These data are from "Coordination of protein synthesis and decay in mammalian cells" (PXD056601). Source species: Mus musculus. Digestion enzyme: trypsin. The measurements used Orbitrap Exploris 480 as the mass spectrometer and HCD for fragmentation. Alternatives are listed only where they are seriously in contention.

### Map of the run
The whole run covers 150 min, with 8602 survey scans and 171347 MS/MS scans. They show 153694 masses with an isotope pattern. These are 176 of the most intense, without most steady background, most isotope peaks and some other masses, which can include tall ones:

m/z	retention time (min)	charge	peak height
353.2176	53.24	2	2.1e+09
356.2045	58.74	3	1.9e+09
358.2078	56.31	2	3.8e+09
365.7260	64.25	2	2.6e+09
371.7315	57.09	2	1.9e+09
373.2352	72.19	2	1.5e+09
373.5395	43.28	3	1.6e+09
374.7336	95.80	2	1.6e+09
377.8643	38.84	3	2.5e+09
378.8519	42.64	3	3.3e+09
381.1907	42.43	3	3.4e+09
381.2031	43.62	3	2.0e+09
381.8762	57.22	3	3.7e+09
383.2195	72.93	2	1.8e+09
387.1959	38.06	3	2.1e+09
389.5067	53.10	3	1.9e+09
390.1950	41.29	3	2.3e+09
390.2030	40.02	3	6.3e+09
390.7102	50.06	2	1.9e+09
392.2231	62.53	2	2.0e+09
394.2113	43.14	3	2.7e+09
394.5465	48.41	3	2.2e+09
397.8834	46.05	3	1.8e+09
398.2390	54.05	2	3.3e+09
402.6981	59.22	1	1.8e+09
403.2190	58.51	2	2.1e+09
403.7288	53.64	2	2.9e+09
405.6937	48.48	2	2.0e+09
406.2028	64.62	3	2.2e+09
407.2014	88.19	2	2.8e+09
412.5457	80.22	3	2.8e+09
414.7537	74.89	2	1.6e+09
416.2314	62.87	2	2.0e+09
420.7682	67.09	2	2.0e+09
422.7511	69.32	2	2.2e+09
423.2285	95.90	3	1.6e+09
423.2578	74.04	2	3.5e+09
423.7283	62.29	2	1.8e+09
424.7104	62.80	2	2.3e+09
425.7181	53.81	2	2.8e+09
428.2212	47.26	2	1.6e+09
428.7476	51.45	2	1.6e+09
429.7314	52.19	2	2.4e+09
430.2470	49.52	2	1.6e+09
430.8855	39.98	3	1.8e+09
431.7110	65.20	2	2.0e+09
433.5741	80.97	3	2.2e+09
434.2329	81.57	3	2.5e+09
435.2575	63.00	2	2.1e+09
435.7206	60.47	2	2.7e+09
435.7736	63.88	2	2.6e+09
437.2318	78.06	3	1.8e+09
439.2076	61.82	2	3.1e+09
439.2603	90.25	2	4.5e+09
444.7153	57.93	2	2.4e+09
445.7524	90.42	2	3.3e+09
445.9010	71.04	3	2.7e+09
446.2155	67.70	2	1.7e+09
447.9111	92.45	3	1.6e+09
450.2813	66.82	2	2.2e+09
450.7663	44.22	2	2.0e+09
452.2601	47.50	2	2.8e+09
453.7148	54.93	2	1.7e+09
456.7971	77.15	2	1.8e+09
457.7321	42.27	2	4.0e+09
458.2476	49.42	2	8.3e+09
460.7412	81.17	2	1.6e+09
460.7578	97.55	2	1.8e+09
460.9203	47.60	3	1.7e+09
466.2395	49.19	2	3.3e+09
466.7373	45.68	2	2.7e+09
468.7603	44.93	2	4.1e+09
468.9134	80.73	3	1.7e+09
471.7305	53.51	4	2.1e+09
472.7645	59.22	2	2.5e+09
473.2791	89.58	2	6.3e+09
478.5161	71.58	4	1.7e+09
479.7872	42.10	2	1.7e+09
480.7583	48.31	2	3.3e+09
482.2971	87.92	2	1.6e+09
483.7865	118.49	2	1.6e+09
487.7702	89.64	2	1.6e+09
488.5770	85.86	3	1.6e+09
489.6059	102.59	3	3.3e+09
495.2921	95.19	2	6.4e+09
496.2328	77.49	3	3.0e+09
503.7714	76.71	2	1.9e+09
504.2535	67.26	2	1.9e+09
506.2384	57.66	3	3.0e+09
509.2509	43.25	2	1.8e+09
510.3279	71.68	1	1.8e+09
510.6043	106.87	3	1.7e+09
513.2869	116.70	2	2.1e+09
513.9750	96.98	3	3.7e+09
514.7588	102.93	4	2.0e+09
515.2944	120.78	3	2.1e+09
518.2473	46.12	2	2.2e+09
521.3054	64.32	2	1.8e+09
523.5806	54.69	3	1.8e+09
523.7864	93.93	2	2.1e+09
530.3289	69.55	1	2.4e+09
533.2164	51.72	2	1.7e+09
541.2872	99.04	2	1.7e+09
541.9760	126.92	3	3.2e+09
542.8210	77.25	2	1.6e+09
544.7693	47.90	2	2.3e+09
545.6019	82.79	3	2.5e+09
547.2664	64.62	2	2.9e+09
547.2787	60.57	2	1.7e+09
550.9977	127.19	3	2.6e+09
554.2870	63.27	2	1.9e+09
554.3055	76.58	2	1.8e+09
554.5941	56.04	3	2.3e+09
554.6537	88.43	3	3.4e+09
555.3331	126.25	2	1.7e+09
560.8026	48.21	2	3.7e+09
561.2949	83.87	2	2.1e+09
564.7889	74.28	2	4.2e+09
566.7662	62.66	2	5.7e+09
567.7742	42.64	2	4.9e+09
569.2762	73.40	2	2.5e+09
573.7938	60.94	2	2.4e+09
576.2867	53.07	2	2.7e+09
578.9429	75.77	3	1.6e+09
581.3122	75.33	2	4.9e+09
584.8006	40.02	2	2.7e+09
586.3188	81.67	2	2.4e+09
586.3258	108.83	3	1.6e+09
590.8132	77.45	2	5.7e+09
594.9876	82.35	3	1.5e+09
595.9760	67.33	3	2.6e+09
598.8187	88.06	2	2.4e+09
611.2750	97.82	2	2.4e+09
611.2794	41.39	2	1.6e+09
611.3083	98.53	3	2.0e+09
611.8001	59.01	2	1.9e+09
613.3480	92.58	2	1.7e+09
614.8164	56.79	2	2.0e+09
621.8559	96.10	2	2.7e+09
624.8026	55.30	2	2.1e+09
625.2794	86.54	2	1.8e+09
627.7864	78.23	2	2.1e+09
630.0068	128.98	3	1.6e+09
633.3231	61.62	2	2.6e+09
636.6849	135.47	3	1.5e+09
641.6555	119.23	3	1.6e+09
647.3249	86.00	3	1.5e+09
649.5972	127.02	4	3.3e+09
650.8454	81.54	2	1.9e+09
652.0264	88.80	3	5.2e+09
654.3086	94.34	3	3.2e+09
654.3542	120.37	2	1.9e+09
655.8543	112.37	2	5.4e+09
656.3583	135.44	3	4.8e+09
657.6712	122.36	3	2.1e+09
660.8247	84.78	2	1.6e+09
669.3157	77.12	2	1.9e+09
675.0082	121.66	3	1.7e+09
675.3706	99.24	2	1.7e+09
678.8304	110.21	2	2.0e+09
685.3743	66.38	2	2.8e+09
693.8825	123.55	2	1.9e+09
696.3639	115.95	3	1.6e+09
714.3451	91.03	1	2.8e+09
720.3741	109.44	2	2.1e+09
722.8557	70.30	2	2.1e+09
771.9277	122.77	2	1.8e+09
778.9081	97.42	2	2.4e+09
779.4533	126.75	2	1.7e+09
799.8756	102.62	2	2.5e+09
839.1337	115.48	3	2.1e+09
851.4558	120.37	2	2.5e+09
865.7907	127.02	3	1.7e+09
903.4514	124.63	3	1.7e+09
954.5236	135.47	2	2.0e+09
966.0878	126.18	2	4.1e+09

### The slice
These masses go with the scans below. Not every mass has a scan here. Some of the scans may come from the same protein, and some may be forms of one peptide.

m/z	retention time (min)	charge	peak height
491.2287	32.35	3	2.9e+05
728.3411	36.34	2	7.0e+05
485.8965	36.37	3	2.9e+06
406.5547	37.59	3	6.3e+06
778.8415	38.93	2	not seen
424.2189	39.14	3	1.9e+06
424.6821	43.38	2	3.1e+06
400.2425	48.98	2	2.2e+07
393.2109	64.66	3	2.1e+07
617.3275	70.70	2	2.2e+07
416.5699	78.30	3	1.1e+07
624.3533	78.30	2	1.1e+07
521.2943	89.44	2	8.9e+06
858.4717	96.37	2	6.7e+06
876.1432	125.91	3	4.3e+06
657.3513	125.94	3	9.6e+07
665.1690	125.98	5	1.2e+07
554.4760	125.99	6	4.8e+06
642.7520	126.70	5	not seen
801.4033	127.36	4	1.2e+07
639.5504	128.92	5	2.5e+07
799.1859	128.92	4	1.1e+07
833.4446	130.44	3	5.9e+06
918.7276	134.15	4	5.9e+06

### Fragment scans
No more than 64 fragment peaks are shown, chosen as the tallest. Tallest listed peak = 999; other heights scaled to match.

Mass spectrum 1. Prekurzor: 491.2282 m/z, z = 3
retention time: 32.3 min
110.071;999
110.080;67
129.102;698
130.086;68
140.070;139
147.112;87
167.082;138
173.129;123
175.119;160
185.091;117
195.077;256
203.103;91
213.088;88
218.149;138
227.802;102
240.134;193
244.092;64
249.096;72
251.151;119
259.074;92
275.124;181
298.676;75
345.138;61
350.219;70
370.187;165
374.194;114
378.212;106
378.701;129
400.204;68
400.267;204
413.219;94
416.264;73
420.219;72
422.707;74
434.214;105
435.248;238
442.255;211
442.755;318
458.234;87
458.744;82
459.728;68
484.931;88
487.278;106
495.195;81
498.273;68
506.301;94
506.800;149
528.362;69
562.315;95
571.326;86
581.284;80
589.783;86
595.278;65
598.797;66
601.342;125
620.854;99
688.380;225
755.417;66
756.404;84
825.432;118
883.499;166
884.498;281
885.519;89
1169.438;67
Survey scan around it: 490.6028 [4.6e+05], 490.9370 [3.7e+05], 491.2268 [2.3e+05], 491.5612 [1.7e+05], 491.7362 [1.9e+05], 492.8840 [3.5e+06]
Candidate: EM(+15.99)NQQHSGQIQR
Estimated probability: 90%
Source protein: DNA excision repair protein ERCC-5 (Ercc5, P35689)
Peak identities:
175.119  y1
416.264  y3
601.342  y5
688.380  y6
825.432  y7
413.219  y7++
589.783  y10-NH3++
213.088  b2-CH4SO
259.074  b2-H2O
110.071  immonium H

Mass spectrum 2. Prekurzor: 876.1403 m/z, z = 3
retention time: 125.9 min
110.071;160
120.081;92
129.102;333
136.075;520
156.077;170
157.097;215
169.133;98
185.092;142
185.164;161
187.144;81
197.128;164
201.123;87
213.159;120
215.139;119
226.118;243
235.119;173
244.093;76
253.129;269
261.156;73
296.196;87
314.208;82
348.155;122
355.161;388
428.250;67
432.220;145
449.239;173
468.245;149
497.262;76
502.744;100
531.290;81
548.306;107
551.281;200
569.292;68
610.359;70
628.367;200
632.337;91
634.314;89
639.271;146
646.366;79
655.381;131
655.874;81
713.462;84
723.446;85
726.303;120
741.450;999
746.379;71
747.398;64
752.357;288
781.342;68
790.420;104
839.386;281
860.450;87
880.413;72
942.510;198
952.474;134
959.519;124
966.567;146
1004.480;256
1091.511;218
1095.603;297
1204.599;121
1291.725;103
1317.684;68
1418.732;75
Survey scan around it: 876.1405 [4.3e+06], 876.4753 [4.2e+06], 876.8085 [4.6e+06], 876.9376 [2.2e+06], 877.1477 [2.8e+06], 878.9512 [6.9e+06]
Candidate: KGELSIIPQEITLLSPC(+57.02)LHMLPH
Estimated probability: 99%
Source protein: Lysine--tRNA ligase (Kars1, Q99MN1)
Peak identities:
156.077  y1
253.129  y2
634.314  y5
747.398  y6
1004.480  y8
502.744  y8++
1091.511  y9
1204.599  y10
1317.684  y11
1418.732  y12
428.250  b4
628.367  b6
741.450  b7
966.567  b9
1095.603  b10
548.306  b10++
235.119  y2-H2O
610.359  b6-H2O
723.446  b7-H2O
1291.725  b12-H2O
646.366  b12-H2O++
296.196  int. LSI-H2O
314.208  int. LSI
355.161  int. PQE
468.245  int. IPQE
569.292  int. PQEIT
639.271  int. PC(+57.02)LHM
752.357  int. PC(+57.02)LHML
110.071  immonium H

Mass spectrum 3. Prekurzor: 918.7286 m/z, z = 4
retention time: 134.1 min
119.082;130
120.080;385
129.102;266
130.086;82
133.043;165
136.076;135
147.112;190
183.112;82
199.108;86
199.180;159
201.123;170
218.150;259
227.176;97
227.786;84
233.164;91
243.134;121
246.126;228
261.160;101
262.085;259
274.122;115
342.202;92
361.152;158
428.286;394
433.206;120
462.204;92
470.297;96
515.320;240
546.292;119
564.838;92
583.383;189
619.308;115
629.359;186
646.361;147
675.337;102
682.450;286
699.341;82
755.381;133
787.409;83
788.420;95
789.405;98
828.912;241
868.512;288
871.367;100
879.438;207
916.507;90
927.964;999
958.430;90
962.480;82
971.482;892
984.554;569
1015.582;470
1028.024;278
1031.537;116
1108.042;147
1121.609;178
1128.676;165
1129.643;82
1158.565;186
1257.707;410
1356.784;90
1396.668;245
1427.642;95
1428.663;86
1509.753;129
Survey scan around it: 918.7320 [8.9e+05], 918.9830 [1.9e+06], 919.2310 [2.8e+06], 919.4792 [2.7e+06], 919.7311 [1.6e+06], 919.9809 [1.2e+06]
Candidate: LLDKLVGEFLEVTC(+57.02)ISPTFIC(+57.02)DHPQIMSPLAK
Estimated probability: 99%
Source protein: Lysine--tRNA ligase (Kars1, Q99MN1)
Peak identities:
147.112  y1
218.150  y2
428.286  y4
515.320  y5
646.361  y6
984.554  y9
1121.609  y10
1396.668  y12
1509.753  y13
755.381  y13++
828.912  y14++
879.438  y15++
927.964  y16++
971.482  y17++
1028.024  y18++
1108.042  y19++
1158.565  y20++
227.176  b2
342.202  b3
470.297  b4
583.383  b5
682.450  b6
868.512  b8
1015.582  b9
1128.676  b10
564.838  b10++
1257.707  b11
629.359  b11++
1356.784  b12
129.102  y1-H2O
130.086  y1-NH3
201.123  y2-NH3
962.480  y17-H2O++
199.180  a2
199.108  int. PT
233.164  int. FL-CO
243.134  int. LE
246.126  int. C(+57.02)I-CO
261.160  int. FL
262.085  int. TC(+57.02)
274.122  int. C(+57.02)I
361.152  int. VTC(+57.02)
433.206  int. VGEF
462.204  int. TC(+57.02)IS
120.080  immonium F
133.043  immonium C(cam)

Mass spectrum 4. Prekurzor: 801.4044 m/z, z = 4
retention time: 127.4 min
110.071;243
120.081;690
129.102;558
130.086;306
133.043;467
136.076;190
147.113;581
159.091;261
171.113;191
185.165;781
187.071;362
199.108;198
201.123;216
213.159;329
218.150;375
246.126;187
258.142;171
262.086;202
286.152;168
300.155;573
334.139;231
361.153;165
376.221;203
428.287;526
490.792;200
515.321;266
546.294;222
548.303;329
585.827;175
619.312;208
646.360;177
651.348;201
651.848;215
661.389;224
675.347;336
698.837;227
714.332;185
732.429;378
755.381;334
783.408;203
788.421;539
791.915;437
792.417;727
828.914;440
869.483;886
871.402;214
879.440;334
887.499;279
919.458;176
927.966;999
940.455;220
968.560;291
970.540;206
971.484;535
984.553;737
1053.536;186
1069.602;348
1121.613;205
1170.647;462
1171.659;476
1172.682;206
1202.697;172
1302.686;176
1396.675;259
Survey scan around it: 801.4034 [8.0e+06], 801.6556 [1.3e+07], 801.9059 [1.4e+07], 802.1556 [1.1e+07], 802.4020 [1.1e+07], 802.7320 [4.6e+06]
Compared with scan 3, the neutral mass is about 469.30 Da lighter. Shared peaks include that scan's y9, y10, y12, y13++, y14++, y15++, y16++ and y17++. Shifted by that mass: that scan's b6 to 213.159 (b2 here), b9 to 546.294 (b5 here), b11 to 788.421 (b7 here).
Candidate: LVGEFLEVTC(+57.02)ISPTFIC(+57.02)DHPQIMSPLAK
Estimated probability: 99%
Source protein: Lysine--tRNA ligase (Kars1, Q99MN1)
Peak identities:
147.113  y1
218.150  y2
428.287  y4
515.321  y5
646.360  y6
984.553  y9
1121.613  y10
1396.675  y12
698.837  y12++
755.381  y13++
828.914  y14++
879.440  y15++
927.966  y16++
971.484  y17++
213.159  b2
546.294  b5
788.421  b7
129.102  y1-H2O
130.086  y1-NH3
201.123  y2-NH3
919.458  y16-NH3++
869.483  b8-H2O
185.165  a2
171.113  int. PT-CO
187.071  int. GE
199.108  int. PT
262.086  int. TC(+57.02)
334.139  int. GEF
361.153  int. VTC(+57.02)
110.071  immonium H
120.081  immonium F
133.043  immonium C(cam)

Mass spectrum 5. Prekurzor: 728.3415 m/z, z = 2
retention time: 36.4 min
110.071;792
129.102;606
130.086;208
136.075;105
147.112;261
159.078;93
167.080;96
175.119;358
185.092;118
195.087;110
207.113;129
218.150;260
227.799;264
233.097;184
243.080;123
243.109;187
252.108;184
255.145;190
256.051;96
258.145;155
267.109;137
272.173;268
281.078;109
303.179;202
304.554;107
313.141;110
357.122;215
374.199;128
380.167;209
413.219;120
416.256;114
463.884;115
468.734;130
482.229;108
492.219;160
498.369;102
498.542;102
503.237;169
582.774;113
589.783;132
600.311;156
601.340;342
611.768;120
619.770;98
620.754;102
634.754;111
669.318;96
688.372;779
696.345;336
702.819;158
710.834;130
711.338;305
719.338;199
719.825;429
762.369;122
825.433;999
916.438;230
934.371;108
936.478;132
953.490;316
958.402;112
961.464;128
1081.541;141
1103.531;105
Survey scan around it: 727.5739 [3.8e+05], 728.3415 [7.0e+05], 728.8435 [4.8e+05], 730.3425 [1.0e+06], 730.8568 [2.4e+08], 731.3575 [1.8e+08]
Against scan 1, the neutral mass is about 15.99 Da lighter. The peaks in common include that scan's y1, y3, y5, y6, y7 and y7++.
Candidate: EMNQQHSGQIQR
Estimated probability: 99%
Source protein: DNA excision repair protein ERCC-5 (Ercc5, P35689)
Peak identities:
175.119  y1
303.179  y2
416.256  y3
601.340  y5
688.372  y6
825.433  y7
413.219  y7++
953.490  y8
1081.541  y9
468.734  y8-NH3++
589.783  y10-NH3++
243.080  b2-H2O
357.122  b3-H2O
233.097  a2
719.338  parent-H2O++
719.825  parent-NH3++
243.109  int. NQ
110.071  immonium H

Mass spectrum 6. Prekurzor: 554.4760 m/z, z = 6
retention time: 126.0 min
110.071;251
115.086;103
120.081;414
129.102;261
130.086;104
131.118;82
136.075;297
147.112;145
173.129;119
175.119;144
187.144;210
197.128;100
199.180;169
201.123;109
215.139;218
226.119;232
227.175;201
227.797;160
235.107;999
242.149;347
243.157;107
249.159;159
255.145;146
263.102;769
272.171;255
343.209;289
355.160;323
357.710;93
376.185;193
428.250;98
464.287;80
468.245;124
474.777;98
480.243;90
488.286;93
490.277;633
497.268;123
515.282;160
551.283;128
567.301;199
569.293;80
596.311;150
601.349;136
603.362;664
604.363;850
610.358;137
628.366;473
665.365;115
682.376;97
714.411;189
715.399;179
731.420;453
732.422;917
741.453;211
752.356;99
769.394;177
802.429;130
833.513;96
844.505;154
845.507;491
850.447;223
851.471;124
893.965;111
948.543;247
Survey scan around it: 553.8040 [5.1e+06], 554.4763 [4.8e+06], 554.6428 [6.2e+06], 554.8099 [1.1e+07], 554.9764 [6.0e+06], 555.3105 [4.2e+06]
Relative to scan 2, this peptide measures about 695.41 Da heavier. The peaks in common include scan 2's b4, b6 and b7. Moved by the same mass, divided by the ion's charge: scan 2's y2 to 948.543 (y8 here), y8++ to 850.447 (y14++ here).
Candidate: KGELSIIPQEITLLSPC(+57.02)LHMLPHLHFGLK
Estimated probability: 90%
Source protein: Lysine--tRNA ligase (Kars1, Q99MN1)
Peak identities:
147.112  y1
464.287  y4
601.349  y5
201.123  y5+++
948.543  y8
474.777  y8++
665.365  y11++
850.447  y14++
567.301  y14+++
893.965  y15++
596.311  y15+++
428.250  b4
515.282  b5
628.366  b6
741.453  b7
129.102  y1-H2O
130.086  y1-NH3
497.268  b5-H2O
610.358  b6-H2O
355.160  int. PQE
468.245  int. IPQE
569.293  int. PQEIT
682.376  int. PQEITL
752.356  int. PC(+57.02)LHML
110.071  immonium H
120.081  immonium F
Another precursor seems to contribute: DFLQLFAPR, charge 2, m/z 553.80; its peaks: y1 175.119, b2 263.102, y2 272.171, y3 343.209, b3 376.185, y4 490.277, y5 603.362, y6 731.420, y7 844.505

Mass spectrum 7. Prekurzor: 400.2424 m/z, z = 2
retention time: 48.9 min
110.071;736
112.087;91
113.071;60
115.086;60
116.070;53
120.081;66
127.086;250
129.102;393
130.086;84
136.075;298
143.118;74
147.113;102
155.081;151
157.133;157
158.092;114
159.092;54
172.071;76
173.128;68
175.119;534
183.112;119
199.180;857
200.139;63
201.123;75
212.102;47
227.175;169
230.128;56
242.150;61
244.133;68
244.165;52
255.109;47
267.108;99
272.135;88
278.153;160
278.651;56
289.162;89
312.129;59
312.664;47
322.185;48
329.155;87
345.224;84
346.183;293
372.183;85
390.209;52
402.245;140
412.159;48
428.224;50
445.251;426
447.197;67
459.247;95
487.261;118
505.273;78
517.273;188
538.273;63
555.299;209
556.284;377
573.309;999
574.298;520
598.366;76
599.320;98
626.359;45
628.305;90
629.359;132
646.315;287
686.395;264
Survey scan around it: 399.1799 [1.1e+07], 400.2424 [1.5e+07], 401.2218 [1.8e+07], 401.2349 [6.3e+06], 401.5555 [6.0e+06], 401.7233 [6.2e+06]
Candidate: IIQVGNR
Estimated probability: 99%
Source protein: General transcription factor II-I (Gtf2i, Q9ESZ8)
Peak identities:
175.119  y1
289.162  y2
346.183  y3
445.251  y4
573.309  y5
686.395  y6
227.175  b2
158.092  y1-NH3
272.135  y2-NH3
329.155  y3-NH3
428.224  y4-NH3
556.284  y5-NH3
199.180  a2
172.071  int. GN
242.150  int. IQ
112.087  immonium R-NH3

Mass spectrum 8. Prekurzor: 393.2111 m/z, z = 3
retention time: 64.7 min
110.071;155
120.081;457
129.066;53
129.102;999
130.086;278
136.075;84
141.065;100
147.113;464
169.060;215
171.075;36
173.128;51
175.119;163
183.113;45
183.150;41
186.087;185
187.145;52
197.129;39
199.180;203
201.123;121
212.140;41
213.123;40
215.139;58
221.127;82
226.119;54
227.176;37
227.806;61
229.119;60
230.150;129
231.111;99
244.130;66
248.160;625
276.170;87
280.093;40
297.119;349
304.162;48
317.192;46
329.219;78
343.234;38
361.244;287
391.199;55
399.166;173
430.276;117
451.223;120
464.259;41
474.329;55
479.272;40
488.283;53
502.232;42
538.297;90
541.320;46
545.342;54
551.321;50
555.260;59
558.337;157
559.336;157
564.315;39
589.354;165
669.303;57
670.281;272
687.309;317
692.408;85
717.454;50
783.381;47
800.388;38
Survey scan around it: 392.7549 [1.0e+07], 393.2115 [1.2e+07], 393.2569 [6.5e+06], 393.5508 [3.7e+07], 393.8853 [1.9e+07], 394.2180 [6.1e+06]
Candidate: no reliable match

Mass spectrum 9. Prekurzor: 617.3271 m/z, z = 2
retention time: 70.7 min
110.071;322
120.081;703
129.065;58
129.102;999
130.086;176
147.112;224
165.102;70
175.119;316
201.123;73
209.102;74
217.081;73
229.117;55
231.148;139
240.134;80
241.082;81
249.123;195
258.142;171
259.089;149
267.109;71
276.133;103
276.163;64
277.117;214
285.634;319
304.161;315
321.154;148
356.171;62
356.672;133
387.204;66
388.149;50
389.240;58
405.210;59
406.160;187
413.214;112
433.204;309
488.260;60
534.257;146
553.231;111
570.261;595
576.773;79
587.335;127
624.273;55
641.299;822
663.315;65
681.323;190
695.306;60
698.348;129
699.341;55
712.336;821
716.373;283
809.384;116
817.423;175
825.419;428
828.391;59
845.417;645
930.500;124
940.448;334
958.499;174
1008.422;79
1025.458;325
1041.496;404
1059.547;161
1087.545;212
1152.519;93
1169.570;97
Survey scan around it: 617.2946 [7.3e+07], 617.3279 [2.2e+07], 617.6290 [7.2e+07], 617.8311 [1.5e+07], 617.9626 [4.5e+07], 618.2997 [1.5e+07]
Candidate: RISMVEELEK
Estimated probability: 99%
Source protein: Lysine--tRNA ligase (Kars1, Q99MN1)
Peak identities:
147.112  y1
389.240  y3
488.260  b4
587.335  b5
716.373  b6
845.417  b7
958.499  b8
1087.545  b9
129.102  y1-H2O
130.086  y1-NH3
258.142  y2-H2O
1059.547  y9-H2O
699.341  b6-NH3
828.391  b7-NH3
817.423  a7
930.500  a8
Another precursor seems to contribute: KFEEFQTDLAAHEER, charge 3, m/z 617.30; its peaks: y1 175.119, y2 304.161, b3 405.210, y3 433.204, b4 534.257, y4 570.261, y5 641.299, b5 681.323, y6 712.336, b6 809.384, y7 825.419, y8 940.448, b8 1025.458, y9 1041.496

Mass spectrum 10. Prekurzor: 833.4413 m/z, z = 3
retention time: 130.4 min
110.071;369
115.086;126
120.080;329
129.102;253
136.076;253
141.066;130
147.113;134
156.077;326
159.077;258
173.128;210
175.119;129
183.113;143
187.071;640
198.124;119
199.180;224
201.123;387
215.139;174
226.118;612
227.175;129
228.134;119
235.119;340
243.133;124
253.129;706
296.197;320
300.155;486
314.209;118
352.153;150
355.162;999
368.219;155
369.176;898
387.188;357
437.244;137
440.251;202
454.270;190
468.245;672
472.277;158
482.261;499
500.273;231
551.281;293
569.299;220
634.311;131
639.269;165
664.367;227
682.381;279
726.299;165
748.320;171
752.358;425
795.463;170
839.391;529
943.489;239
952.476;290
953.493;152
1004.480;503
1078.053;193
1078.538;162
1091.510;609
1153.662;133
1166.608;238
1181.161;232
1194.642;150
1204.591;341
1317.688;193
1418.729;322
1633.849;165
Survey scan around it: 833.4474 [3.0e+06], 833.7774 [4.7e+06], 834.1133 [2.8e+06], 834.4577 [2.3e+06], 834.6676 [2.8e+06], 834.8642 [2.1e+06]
Compared with scan 2, the neutral mass is about 128.10 Da lighter. Shared peaks include that scan's y1, y2, y5, y8, y9, y10, y11 and y12. Shifted by that mass: that scan's b4 to 300.155 (b3 here), b6 to 500.273 (b5 here).
Candidate: GELSIIPQEITLLSPC(+57.02)LHMLPH
Estimated probability: 99%
Source protein: Lysine--tRNA ligase (Kars1, Q99MN1)
Peak identities:
156.077  y1
253.129  y2
634.311  y5
1004.480  y8
1091.510  y9
1204.591  y10
1317.688  y11
1418.729  y12
943.489  y16++
187.071  b2
300.155  b3
387.188  b4
500.273  b5
235.119  y2-H2O
369.176  b4-H2O
482.261  b5-H2O
159.077  a2
472.277  a5
296.197  int. LSI-H2O
314.209  int. LSI
355.162  int. PQE
468.245  int. IPQE
682.381  int. PQEITL
752.358  int. PC(+57.02)LHML
110.071  immonium H

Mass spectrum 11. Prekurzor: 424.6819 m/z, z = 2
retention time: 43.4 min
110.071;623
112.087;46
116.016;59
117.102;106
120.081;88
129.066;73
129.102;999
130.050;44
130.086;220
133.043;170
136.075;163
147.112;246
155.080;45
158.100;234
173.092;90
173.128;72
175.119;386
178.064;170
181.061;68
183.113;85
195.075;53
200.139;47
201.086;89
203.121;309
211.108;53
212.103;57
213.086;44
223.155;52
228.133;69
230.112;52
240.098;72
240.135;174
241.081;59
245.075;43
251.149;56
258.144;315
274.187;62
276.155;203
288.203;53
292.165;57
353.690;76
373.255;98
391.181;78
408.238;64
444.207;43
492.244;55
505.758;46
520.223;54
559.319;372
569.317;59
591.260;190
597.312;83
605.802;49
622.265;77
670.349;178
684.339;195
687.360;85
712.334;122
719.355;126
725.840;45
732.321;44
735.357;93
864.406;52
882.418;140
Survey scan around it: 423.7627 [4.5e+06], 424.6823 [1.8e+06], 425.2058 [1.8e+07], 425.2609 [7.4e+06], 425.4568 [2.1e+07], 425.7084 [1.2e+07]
Candidate: QEADEEK
Estimated probability: 85%
Source protein: Centriolin (Cntrl, A2AL36) (or a close relative)
Peak identities:
147.112  y1
276.155  y2
520.223  y4
591.260  y5
129.102  y1-H2O
130.086  y1-NH3
258.144  y2-H2O
240.098  b2-H2O
241.081  b2-NH3
230.112  a2

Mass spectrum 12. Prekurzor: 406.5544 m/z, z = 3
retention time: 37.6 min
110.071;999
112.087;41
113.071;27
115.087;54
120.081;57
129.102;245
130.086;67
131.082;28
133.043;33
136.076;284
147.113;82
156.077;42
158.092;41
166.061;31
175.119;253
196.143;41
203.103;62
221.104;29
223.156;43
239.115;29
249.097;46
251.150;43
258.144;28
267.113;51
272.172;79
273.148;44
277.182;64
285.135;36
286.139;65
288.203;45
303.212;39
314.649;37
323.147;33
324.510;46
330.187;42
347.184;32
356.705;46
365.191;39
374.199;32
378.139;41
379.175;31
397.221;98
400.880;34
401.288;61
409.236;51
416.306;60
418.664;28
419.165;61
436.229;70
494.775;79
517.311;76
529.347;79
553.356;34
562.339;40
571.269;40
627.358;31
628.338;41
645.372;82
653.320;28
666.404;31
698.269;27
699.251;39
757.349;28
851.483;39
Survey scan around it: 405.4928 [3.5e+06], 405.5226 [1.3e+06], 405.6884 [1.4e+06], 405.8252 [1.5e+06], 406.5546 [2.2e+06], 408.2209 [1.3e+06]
Candidate: HLNAHQTQLR
Estimated probability: 99%
Source protein: DNA excision repair protein ERCC-5 (Ercc5, P35689)
Peak identities:
175.119  y1
288.203  y2
517.311  y4
645.372  y5
251.150  b2
365.191  b3
436.229  b4
158.092  y1-NH3
627.358  y5-H2O
628.338  y5-NH3
347.184  b3-H2O
223.156  a2
400.880  parent-NH3+++
323.147  int. NAH
110.071  immonium H
112.087  immonium R-NH3
Another precursor seems to contribute: TEHGQHQLLR, charge 3, m/z 406.88; its peaks: y3 401.288, y4 529.347, y5 666.404, y7 851.483

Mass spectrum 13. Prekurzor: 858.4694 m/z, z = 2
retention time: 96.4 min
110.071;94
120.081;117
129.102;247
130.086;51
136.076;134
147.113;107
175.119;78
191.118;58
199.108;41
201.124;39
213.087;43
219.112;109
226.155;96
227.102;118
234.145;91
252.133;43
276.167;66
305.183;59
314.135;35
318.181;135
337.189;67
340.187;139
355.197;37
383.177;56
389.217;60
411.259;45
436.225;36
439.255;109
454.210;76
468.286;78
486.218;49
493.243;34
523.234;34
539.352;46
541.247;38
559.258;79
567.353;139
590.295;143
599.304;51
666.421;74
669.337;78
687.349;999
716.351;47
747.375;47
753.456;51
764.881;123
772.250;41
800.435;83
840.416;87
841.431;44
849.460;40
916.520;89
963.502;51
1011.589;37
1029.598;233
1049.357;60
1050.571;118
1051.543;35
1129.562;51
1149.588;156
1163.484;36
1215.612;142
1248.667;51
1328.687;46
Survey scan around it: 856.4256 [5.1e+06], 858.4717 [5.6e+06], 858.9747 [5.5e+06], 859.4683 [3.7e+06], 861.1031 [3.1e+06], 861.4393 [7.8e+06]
Candidate: KPELVVSYLPPGMASK
Estimated probability: 99%
Source protein: General transcription factor II-I (Gtf2i, Q9ESZ8)
Peak identities:
147.113  y1
234.145  y2
305.183  y3
436.225  y4
493.243  y5
590.295  y6
687.349  y7
800.435  y8
963.502  y9
1149.588  y11
1248.667  y12
226.155  b2
355.197  b3
468.286  b4
567.353  b5
666.421  b6
753.456  b7
916.520  b8
1029.598  b9
129.102  y1-H2O
130.086  y1-NH3
669.337  y7-H2O
337.189  b3-H2O
1011.589  b9-H2O
539.352  a5
849.460  parent-H2O++
199.108  int. PE-CO
227.102  int. PE
252.133  int. PPG
340.187  int. PEL
383.177  int. PPGM
439.255  int. PELV
454.210  int. PPGMA
541.247  int. PPGMAS
136.076  immonium Y

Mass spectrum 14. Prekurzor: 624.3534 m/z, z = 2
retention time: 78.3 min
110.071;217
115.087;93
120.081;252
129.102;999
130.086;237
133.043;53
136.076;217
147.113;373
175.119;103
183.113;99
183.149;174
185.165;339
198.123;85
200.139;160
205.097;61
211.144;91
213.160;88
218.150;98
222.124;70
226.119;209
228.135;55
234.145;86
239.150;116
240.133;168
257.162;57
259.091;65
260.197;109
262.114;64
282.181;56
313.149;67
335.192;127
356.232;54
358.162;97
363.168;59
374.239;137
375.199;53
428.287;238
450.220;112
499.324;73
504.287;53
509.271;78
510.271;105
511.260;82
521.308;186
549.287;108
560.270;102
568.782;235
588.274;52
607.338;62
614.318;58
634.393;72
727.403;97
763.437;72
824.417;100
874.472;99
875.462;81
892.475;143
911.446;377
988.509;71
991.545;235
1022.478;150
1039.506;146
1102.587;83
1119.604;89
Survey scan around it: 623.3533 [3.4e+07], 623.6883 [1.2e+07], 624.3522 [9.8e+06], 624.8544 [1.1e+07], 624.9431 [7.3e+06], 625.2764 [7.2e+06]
Candidate: KQVEEIFNLK
Estimated probability: 99%
Source protein: General transcription factor II-I (Gtf2i, Q9ESZ8)
Peak identities:
147.113  y1
260.197  y2
374.239  y3
521.308  y4
634.393  y5
763.437  y6
892.475  y7
991.545  y8
1119.604  y9
257.162  b2
356.232  b3
614.318  b5
727.403  b6
874.472  b7
988.509  b8
129.102  y1-H2O
130.086  y1-NH3
504.287  y4-NH3
875.462  y7-NH3
1102.587  y9-NH3
239.150  b2-H2O
240.133  b2-NH3
358.162  int. VEE
120.081  immonium F

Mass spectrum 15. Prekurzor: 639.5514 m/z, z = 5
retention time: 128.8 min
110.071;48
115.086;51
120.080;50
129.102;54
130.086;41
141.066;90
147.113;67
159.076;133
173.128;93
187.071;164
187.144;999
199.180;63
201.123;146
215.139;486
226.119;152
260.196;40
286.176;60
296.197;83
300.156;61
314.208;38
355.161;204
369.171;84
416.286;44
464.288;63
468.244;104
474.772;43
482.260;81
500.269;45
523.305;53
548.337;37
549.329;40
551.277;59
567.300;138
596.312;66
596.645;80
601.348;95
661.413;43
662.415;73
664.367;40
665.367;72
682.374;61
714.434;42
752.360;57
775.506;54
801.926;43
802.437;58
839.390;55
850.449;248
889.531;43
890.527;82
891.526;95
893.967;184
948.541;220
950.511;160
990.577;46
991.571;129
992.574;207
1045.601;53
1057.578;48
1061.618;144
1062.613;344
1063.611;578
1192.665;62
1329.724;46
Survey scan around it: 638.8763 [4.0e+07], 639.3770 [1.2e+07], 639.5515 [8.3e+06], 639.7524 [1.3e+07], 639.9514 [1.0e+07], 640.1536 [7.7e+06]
Compared with scan 6, the neutral mass is about 128.09 Da lighter. The peaks in common include that scan's y5+++, y8, y8++, y11++, y14++, y14+++, y15++ and y15+++. Moved by the same mass: that scan's b4 to 300.156 (b3 here), b6 to 500.269 (b5 here).
Candidate: GELSIIPQEITLLSPC(+57.02)LHMLPHLHFGLK
Estimated probability: 99%
Source protein: Lysine--tRNA ligase (Kars1, Q99MN1)
Peak identities:
147.113  y1
260.196  y2
464.288  y4
601.348  y5
201.123  y5+++
714.434  y6
948.541  y8
474.772  y8++
1061.618  y9
1192.665  y10
1329.724  y11
665.367  y11++
801.926  y13++
850.449  y14++
567.300  y14+++
893.967  y15++
596.312  y15+++
950.511  y16++
1057.578  y18++
187.071  b2
300.156  b3
500.269  b5
129.102  y1-H2O
130.086  y1-NH3
369.171  b4-H2O
482.260  b5-H2O
159.076  a2
296.197  int. LSI-H2O
314.208  int. LSI
355.161  int. PQE
468.244  int. IPQE
682.374  int. PQEITL
752.360  int. PC(+57.02)LHML
110.071  immonium H
120.080  immonium F
596.645  y15+++ 13C

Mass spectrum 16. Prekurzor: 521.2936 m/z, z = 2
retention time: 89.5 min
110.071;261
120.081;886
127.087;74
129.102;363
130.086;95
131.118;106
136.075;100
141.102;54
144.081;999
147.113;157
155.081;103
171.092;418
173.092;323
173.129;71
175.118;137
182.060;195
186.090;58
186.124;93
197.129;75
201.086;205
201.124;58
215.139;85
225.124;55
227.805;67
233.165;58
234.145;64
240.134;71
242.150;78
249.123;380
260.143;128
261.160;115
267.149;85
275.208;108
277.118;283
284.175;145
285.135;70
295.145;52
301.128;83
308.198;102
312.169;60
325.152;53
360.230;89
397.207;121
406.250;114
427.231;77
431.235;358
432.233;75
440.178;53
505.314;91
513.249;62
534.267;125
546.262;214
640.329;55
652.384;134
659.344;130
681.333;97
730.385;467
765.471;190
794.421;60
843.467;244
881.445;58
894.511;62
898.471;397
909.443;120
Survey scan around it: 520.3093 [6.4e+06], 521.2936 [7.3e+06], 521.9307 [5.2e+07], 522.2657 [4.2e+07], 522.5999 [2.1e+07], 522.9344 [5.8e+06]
Candidate: FELFVMKK
Estimated probability: 99%
Source protein: Lysine--tRNA ligase (Kars1, Q99MN1)
Peak identities:
147.113  y1
275.208  y2
406.250  y3
505.314  y4
652.384  y5
765.471  y6
894.511  y7
277.118  b2
129.102  y1-H2O
130.086  y1-NH3
249.123  a2
360.230  int. LFV
120.081  immonium F
Another precursor seems to contribute: AELQNVDLFHYSK, charge 3, m/z 521.93; its peaks: b2 201.086, y2 234.145, y3 397.207, y4 534.267, y5 681.333, y6 794.421, y7 909.443

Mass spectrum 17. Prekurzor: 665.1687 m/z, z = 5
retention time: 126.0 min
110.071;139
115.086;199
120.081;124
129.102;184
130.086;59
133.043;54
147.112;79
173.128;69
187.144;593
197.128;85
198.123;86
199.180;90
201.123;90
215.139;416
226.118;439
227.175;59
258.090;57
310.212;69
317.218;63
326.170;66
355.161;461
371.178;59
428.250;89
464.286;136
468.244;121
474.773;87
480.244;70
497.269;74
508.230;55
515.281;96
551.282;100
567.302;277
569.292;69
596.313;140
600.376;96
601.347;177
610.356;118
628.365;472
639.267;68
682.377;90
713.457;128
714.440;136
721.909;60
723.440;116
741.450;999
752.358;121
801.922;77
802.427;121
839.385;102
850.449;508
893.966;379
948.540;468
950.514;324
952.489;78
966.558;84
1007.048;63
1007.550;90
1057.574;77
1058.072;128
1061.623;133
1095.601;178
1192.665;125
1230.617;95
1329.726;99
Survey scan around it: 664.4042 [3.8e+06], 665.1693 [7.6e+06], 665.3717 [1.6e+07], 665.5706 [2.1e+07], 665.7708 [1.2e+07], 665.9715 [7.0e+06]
Same neutral mass as scan 6, in a different charge state and at about the same time. Shared peaks include scan 6's y4, y5, y8, y8++, y14++, y14+++, y15++ and y15+++.
Candidate: KGELSIIPQEITLLSPC(+57.02)LHMLPHLHFGLK
Estimated probability: 99%
Source protein: Lysine--tRNA ligase (Kars1, Q99MN1)
Peak identities:
147.112  y1
317.218  y3
464.286  y4
601.347  y5
948.540  y8
474.773  y8++
1061.623  y9
1192.665  y10
1329.726  y11
721.909  y12++
801.922  y13++
850.449  y14++
567.302  y14+++
893.966  y15++
596.313  y15+++
950.514  y16++
1007.048  y17++
1057.574  y18++
428.250  b4
515.281  b5
628.365  b6
741.450  b7
966.558  b9
1095.601  b10
129.102  y1-H2O
130.086  y1-NH3
497.269  b5-H2O
610.356  b6-H2O
723.440  b7-H2O
600.376  a6
713.457  a7
173.128  int. LS-CO
187.144  int. IT-CO
197.128  int. IT-H2O
198.123  int. PQ-CO
199.180  int. II-CO
201.123  int. LS
215.139  int. IT
226.118  int. PQ
227.175  int. II
258.090  int. PC(+57.02)
355.161  int. PQE
468.244  int. IPQE
508.230  int. PC(+57.02)LH
569.292  int. PQEIT
682.377  int. PQEITL
752.358  int. PC(+57.02)LHML
110.071  immonium H
120.081  immonium F
133.043  immonium C(cam)
802.427  y13++ 13C
1007.550  y17++ 13C
1058.072  y18++ 13C

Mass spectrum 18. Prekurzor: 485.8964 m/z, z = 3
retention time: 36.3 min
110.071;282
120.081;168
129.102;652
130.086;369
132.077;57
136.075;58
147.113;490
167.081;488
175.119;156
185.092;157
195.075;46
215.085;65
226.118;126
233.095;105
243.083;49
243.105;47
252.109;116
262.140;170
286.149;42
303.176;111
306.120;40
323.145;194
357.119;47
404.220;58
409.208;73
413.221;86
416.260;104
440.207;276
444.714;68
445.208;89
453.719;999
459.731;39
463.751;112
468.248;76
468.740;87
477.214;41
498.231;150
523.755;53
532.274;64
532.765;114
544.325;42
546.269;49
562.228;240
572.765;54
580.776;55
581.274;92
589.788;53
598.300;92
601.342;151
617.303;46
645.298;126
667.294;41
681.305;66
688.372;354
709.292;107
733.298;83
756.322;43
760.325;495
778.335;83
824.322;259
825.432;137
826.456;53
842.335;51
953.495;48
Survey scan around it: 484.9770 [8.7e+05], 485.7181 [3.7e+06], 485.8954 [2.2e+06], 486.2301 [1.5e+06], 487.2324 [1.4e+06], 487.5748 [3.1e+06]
Same neutral mass as scan 5, at another charge and at about the same time. The peaks in common include that scan's y1, y2, y3, y5, y6, y7, y7++ and y8.
Candidate: EMNQQHSGQIQR
Estimated probability: 99%
Source protein: DNA excision repair protein ERCC-5 (Ercc5, P35689)
Peak identities:
175.119  y1
303.176  y2
416.260  y3
544.325  y4
601.342  y5
688.372  y6
825.432  y7
413.221  y7++
953.495  y8
598.300  y10++
286.149  y2-NH3
404.220  y7-H2O++
468.248  y8-H2O++
468.740  y8-NH3++
532.274  y9-H2O++
532.765  y9-NH3++
589.788  y10-NH3++
243.083  b2-H2O
357.119  b3-H2O
233.095  a2
110.071  immonium H

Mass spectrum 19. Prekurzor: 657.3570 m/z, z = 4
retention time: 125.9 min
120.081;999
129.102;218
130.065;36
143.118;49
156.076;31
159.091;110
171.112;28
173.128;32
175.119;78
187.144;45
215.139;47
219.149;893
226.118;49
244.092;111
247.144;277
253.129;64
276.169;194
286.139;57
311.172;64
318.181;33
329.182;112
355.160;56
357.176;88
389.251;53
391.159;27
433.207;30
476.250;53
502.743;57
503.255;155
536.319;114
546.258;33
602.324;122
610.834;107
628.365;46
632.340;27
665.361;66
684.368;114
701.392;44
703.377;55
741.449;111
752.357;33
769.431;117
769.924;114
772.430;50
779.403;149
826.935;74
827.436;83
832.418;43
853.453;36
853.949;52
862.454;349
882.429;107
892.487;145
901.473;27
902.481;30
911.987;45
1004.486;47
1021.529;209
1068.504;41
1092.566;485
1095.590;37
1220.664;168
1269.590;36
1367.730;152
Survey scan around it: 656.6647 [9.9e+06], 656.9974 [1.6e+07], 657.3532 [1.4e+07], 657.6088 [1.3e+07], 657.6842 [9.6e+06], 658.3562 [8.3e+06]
Same neutral mass as scan 2, at another charge and at about the same time. Shared peaks include that scan's b6, b7, y1, y2, y8 and y8++.
Candidate: KGELSIIPQEITLLSPC(+57.02)LHMLPH
Estimated probability: 85%
Source protein: Lysine--tRNA ligase (Kars1, Q99MN1)
Peak identities:
156.076  y1
253.129  y2
1004.486  y8
502.743  y8++
546.258  y9++
628.365  b6
741.449  b7

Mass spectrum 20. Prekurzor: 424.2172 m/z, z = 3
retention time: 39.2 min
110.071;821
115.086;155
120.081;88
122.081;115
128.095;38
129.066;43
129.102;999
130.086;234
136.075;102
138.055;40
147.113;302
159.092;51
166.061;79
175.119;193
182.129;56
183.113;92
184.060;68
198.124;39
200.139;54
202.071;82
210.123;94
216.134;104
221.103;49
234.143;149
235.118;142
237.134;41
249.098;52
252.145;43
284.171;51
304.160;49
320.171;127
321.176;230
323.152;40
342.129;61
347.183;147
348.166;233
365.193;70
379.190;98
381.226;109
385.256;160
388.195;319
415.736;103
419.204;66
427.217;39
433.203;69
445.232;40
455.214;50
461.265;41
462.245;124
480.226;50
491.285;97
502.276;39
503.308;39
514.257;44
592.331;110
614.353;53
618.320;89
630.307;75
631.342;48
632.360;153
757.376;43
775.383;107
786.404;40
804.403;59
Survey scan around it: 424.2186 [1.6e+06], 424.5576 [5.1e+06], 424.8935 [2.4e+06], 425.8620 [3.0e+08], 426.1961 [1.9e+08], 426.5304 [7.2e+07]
Candidate: KVTGEDPYPHK
Estimated probability: 50%
Source protein: Lysine--tRNA ligase (Kars1, Q99MN1), if the peptide is right
Peak identities:
147.113  y1
284.171  y2
381.226  y3
321.176  y5++
630.307  b6
129.102  y1-H2O
130.086  y1-NH3
342.129  int. EDP
110.071  immonium H
136.075  immonium Y

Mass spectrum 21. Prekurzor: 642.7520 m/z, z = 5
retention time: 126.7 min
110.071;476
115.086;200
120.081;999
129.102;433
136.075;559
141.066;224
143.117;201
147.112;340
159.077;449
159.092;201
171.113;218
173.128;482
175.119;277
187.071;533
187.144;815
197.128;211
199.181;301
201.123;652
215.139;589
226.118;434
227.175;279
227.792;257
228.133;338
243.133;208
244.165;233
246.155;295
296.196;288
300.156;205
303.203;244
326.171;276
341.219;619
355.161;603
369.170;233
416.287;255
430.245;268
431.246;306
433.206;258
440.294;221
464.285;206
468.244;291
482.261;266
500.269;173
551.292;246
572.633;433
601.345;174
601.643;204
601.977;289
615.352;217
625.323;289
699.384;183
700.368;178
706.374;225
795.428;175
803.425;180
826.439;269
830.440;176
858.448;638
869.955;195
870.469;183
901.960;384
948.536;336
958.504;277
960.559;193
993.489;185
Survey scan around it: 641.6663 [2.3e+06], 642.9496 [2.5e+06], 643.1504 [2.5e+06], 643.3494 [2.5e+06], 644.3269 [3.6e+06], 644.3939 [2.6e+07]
Against scan 15, this peptide measures about 16.00 Da heavier. Shared peaks include scan 15's b2, b3, b5, y1, y4, y5, y5+++ and y8. Moved by the same mass, divided by the ion's charge: scan 15's y14++ to 858.448, y14+++ to 572.633, y15++ to 901.960, y15+++ to 601.643, y16++ to 958.504.
Candidate: GELSIIPQEITLLSPC(+57.02)LHM(+15.99)LPHLHFGLK
Estimated probability: 90%
Source protein: Lysine--tRNA ligase (Kars1, Q99MN1)
Peak identities:
147.112  y1
464.285  y4
601.345  y5
201.123  y5+++
948.536  y8
858.448  y14++
572.633  y14+++
901.960  y15++
601.643  y15+++
958.504  y16++
187.071  b2
300.156  b3
500.269  b5
870.469  b23+++
129.102  y1-H2O
482.261  b5-H2O
159.077  a2
355.161  int. PQE
468.244  int. IPQE
110.071  immonium H
120.081  immonium F
601.977  y15+++ 13C

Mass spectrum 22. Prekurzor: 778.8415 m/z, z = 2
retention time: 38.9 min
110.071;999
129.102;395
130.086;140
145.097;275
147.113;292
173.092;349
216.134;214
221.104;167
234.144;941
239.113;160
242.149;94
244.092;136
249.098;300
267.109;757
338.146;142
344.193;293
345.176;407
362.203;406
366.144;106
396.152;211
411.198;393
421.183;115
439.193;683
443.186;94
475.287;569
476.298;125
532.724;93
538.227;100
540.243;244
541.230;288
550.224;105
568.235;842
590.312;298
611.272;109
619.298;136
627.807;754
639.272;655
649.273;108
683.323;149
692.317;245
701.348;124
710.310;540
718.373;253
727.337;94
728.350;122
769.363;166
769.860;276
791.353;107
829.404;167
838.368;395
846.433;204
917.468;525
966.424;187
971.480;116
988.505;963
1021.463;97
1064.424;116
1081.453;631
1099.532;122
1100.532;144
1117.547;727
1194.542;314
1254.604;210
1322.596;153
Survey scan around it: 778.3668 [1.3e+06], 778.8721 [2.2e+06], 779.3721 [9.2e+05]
Candidate: LEQEEHADETAER
Estimated probability: 60%
Source protein: DNA excision repair protein ERCC-5 (Ercc5, P35689), if the peptide is right
Peak identities:
791.353  y7
1081.453  b9
541.230  b9++
649.273  y11-NH3++
611.272  b5-H2O
1064.424  b9-NH3
110.071  immonium H
Another precursor seems to contribute: TAEHEAAQQDLQSK, charge 2, m/z 778.37; its peaks: y1 147.113, b2 173.092, y2 234.144, y3 362.203, b4 439.193, y4 475.287, b5 568.235, y5 590.312, b6 639.272, b7 710.310, y6 718.373, b8 838.368, y7 846.433, y8 917.468, b9 966.424, y9 988.505, y10 1117.547, b11 1194.542, y11 1254.604, b12 1322.596

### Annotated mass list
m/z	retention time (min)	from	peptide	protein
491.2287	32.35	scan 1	EM(+15.99)NQQHSGQIQR	Ercc5
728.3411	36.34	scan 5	EMNQQHSGQIQR	Ercc5
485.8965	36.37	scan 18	EMNQQHSGQIQR	Ercc5
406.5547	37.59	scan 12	HLNAHQTQLR	Ercc5
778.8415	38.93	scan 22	LEQEEHADETAER (uncertain)	Ercc5, if the peptide is right
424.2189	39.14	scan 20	KVTGEDPYPHK (uncertain)	Kars1, if the peptide is right
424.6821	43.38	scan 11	QEADEEK	Cntrl (or a close relative)
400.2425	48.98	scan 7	IIQVGNR	Gtf2i
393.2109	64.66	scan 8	unassigned	-
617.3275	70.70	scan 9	RISMVEELEK	Kars1
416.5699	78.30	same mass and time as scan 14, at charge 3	KQVEEIFNLK	Gtf2i
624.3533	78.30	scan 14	KQVEEIFNLK	Gtf2i
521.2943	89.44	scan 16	FELFVMKK	Kars1
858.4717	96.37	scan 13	KPELVVSYLPPGMASK	Gtf2i
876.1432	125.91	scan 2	KGELSIIPQEITLLSPC(+57.02)LHMLPH	Kars1
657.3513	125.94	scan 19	KGELSIIPQEITLLSPC(+57.02)LHMLPH	Kars1
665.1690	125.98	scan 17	KGELSIIPQEITLLSPC(+57.02)LHMLPHLHFGLK	Kars1
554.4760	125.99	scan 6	KGELSIIPQEITLLSPC(+57.02)LHMLPHLHFGLK	Kars1
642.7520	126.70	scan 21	GELSIIPQEITLLSPC(+57.02)LHM(+15.99)LPHLHFGLK	Kars1
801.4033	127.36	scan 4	LVGEFLEVTC(+57.02)ISPTFIC(+57.02)DHPQIMSPLAK	Kars1
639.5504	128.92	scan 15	GELSIIPQEITLLSPC(+57.02)LHMLPHLHFGLK	Kars1
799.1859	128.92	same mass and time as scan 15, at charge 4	GELSIIPQEITLLSPC(+57.02)LHMLPHLHFGLK	Kars1
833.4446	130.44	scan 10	GELSIIPQEITLLSPC(+57.02)LHMLPH	Kars1
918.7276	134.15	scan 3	LLDKLVGEFLEVTC(+57.02)ISPTFIC(+57.02)DHPQIMSPLAK	Kars1

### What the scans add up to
- Scans 1, 5, 12 and 18: 2 peptides of DNA excision repair protein ERCC-5 (Ercc5, P35689). These scans cover residues 253-264 and 982-991 of its 1170 residues. Scan 22 may belong here too.
- Scans 2, 3, 4, 6, 9, 10, 15, 16, 17, 19 and 21: 8 peptides of Lysine--tRNA ligase (Kars1, Q99MN1). These scans cover residues 191-219, 391-400, 441-472 and 484-491 of its 595 residues. Scan 20 may belong here too.
- Scans 7, 13 and 14: 3 peptides of General transcription factor II-I (Gtf2i, Q9ESZ8). These scans cover residues 527-533, 573-582 and 645-660 of its 998 residues.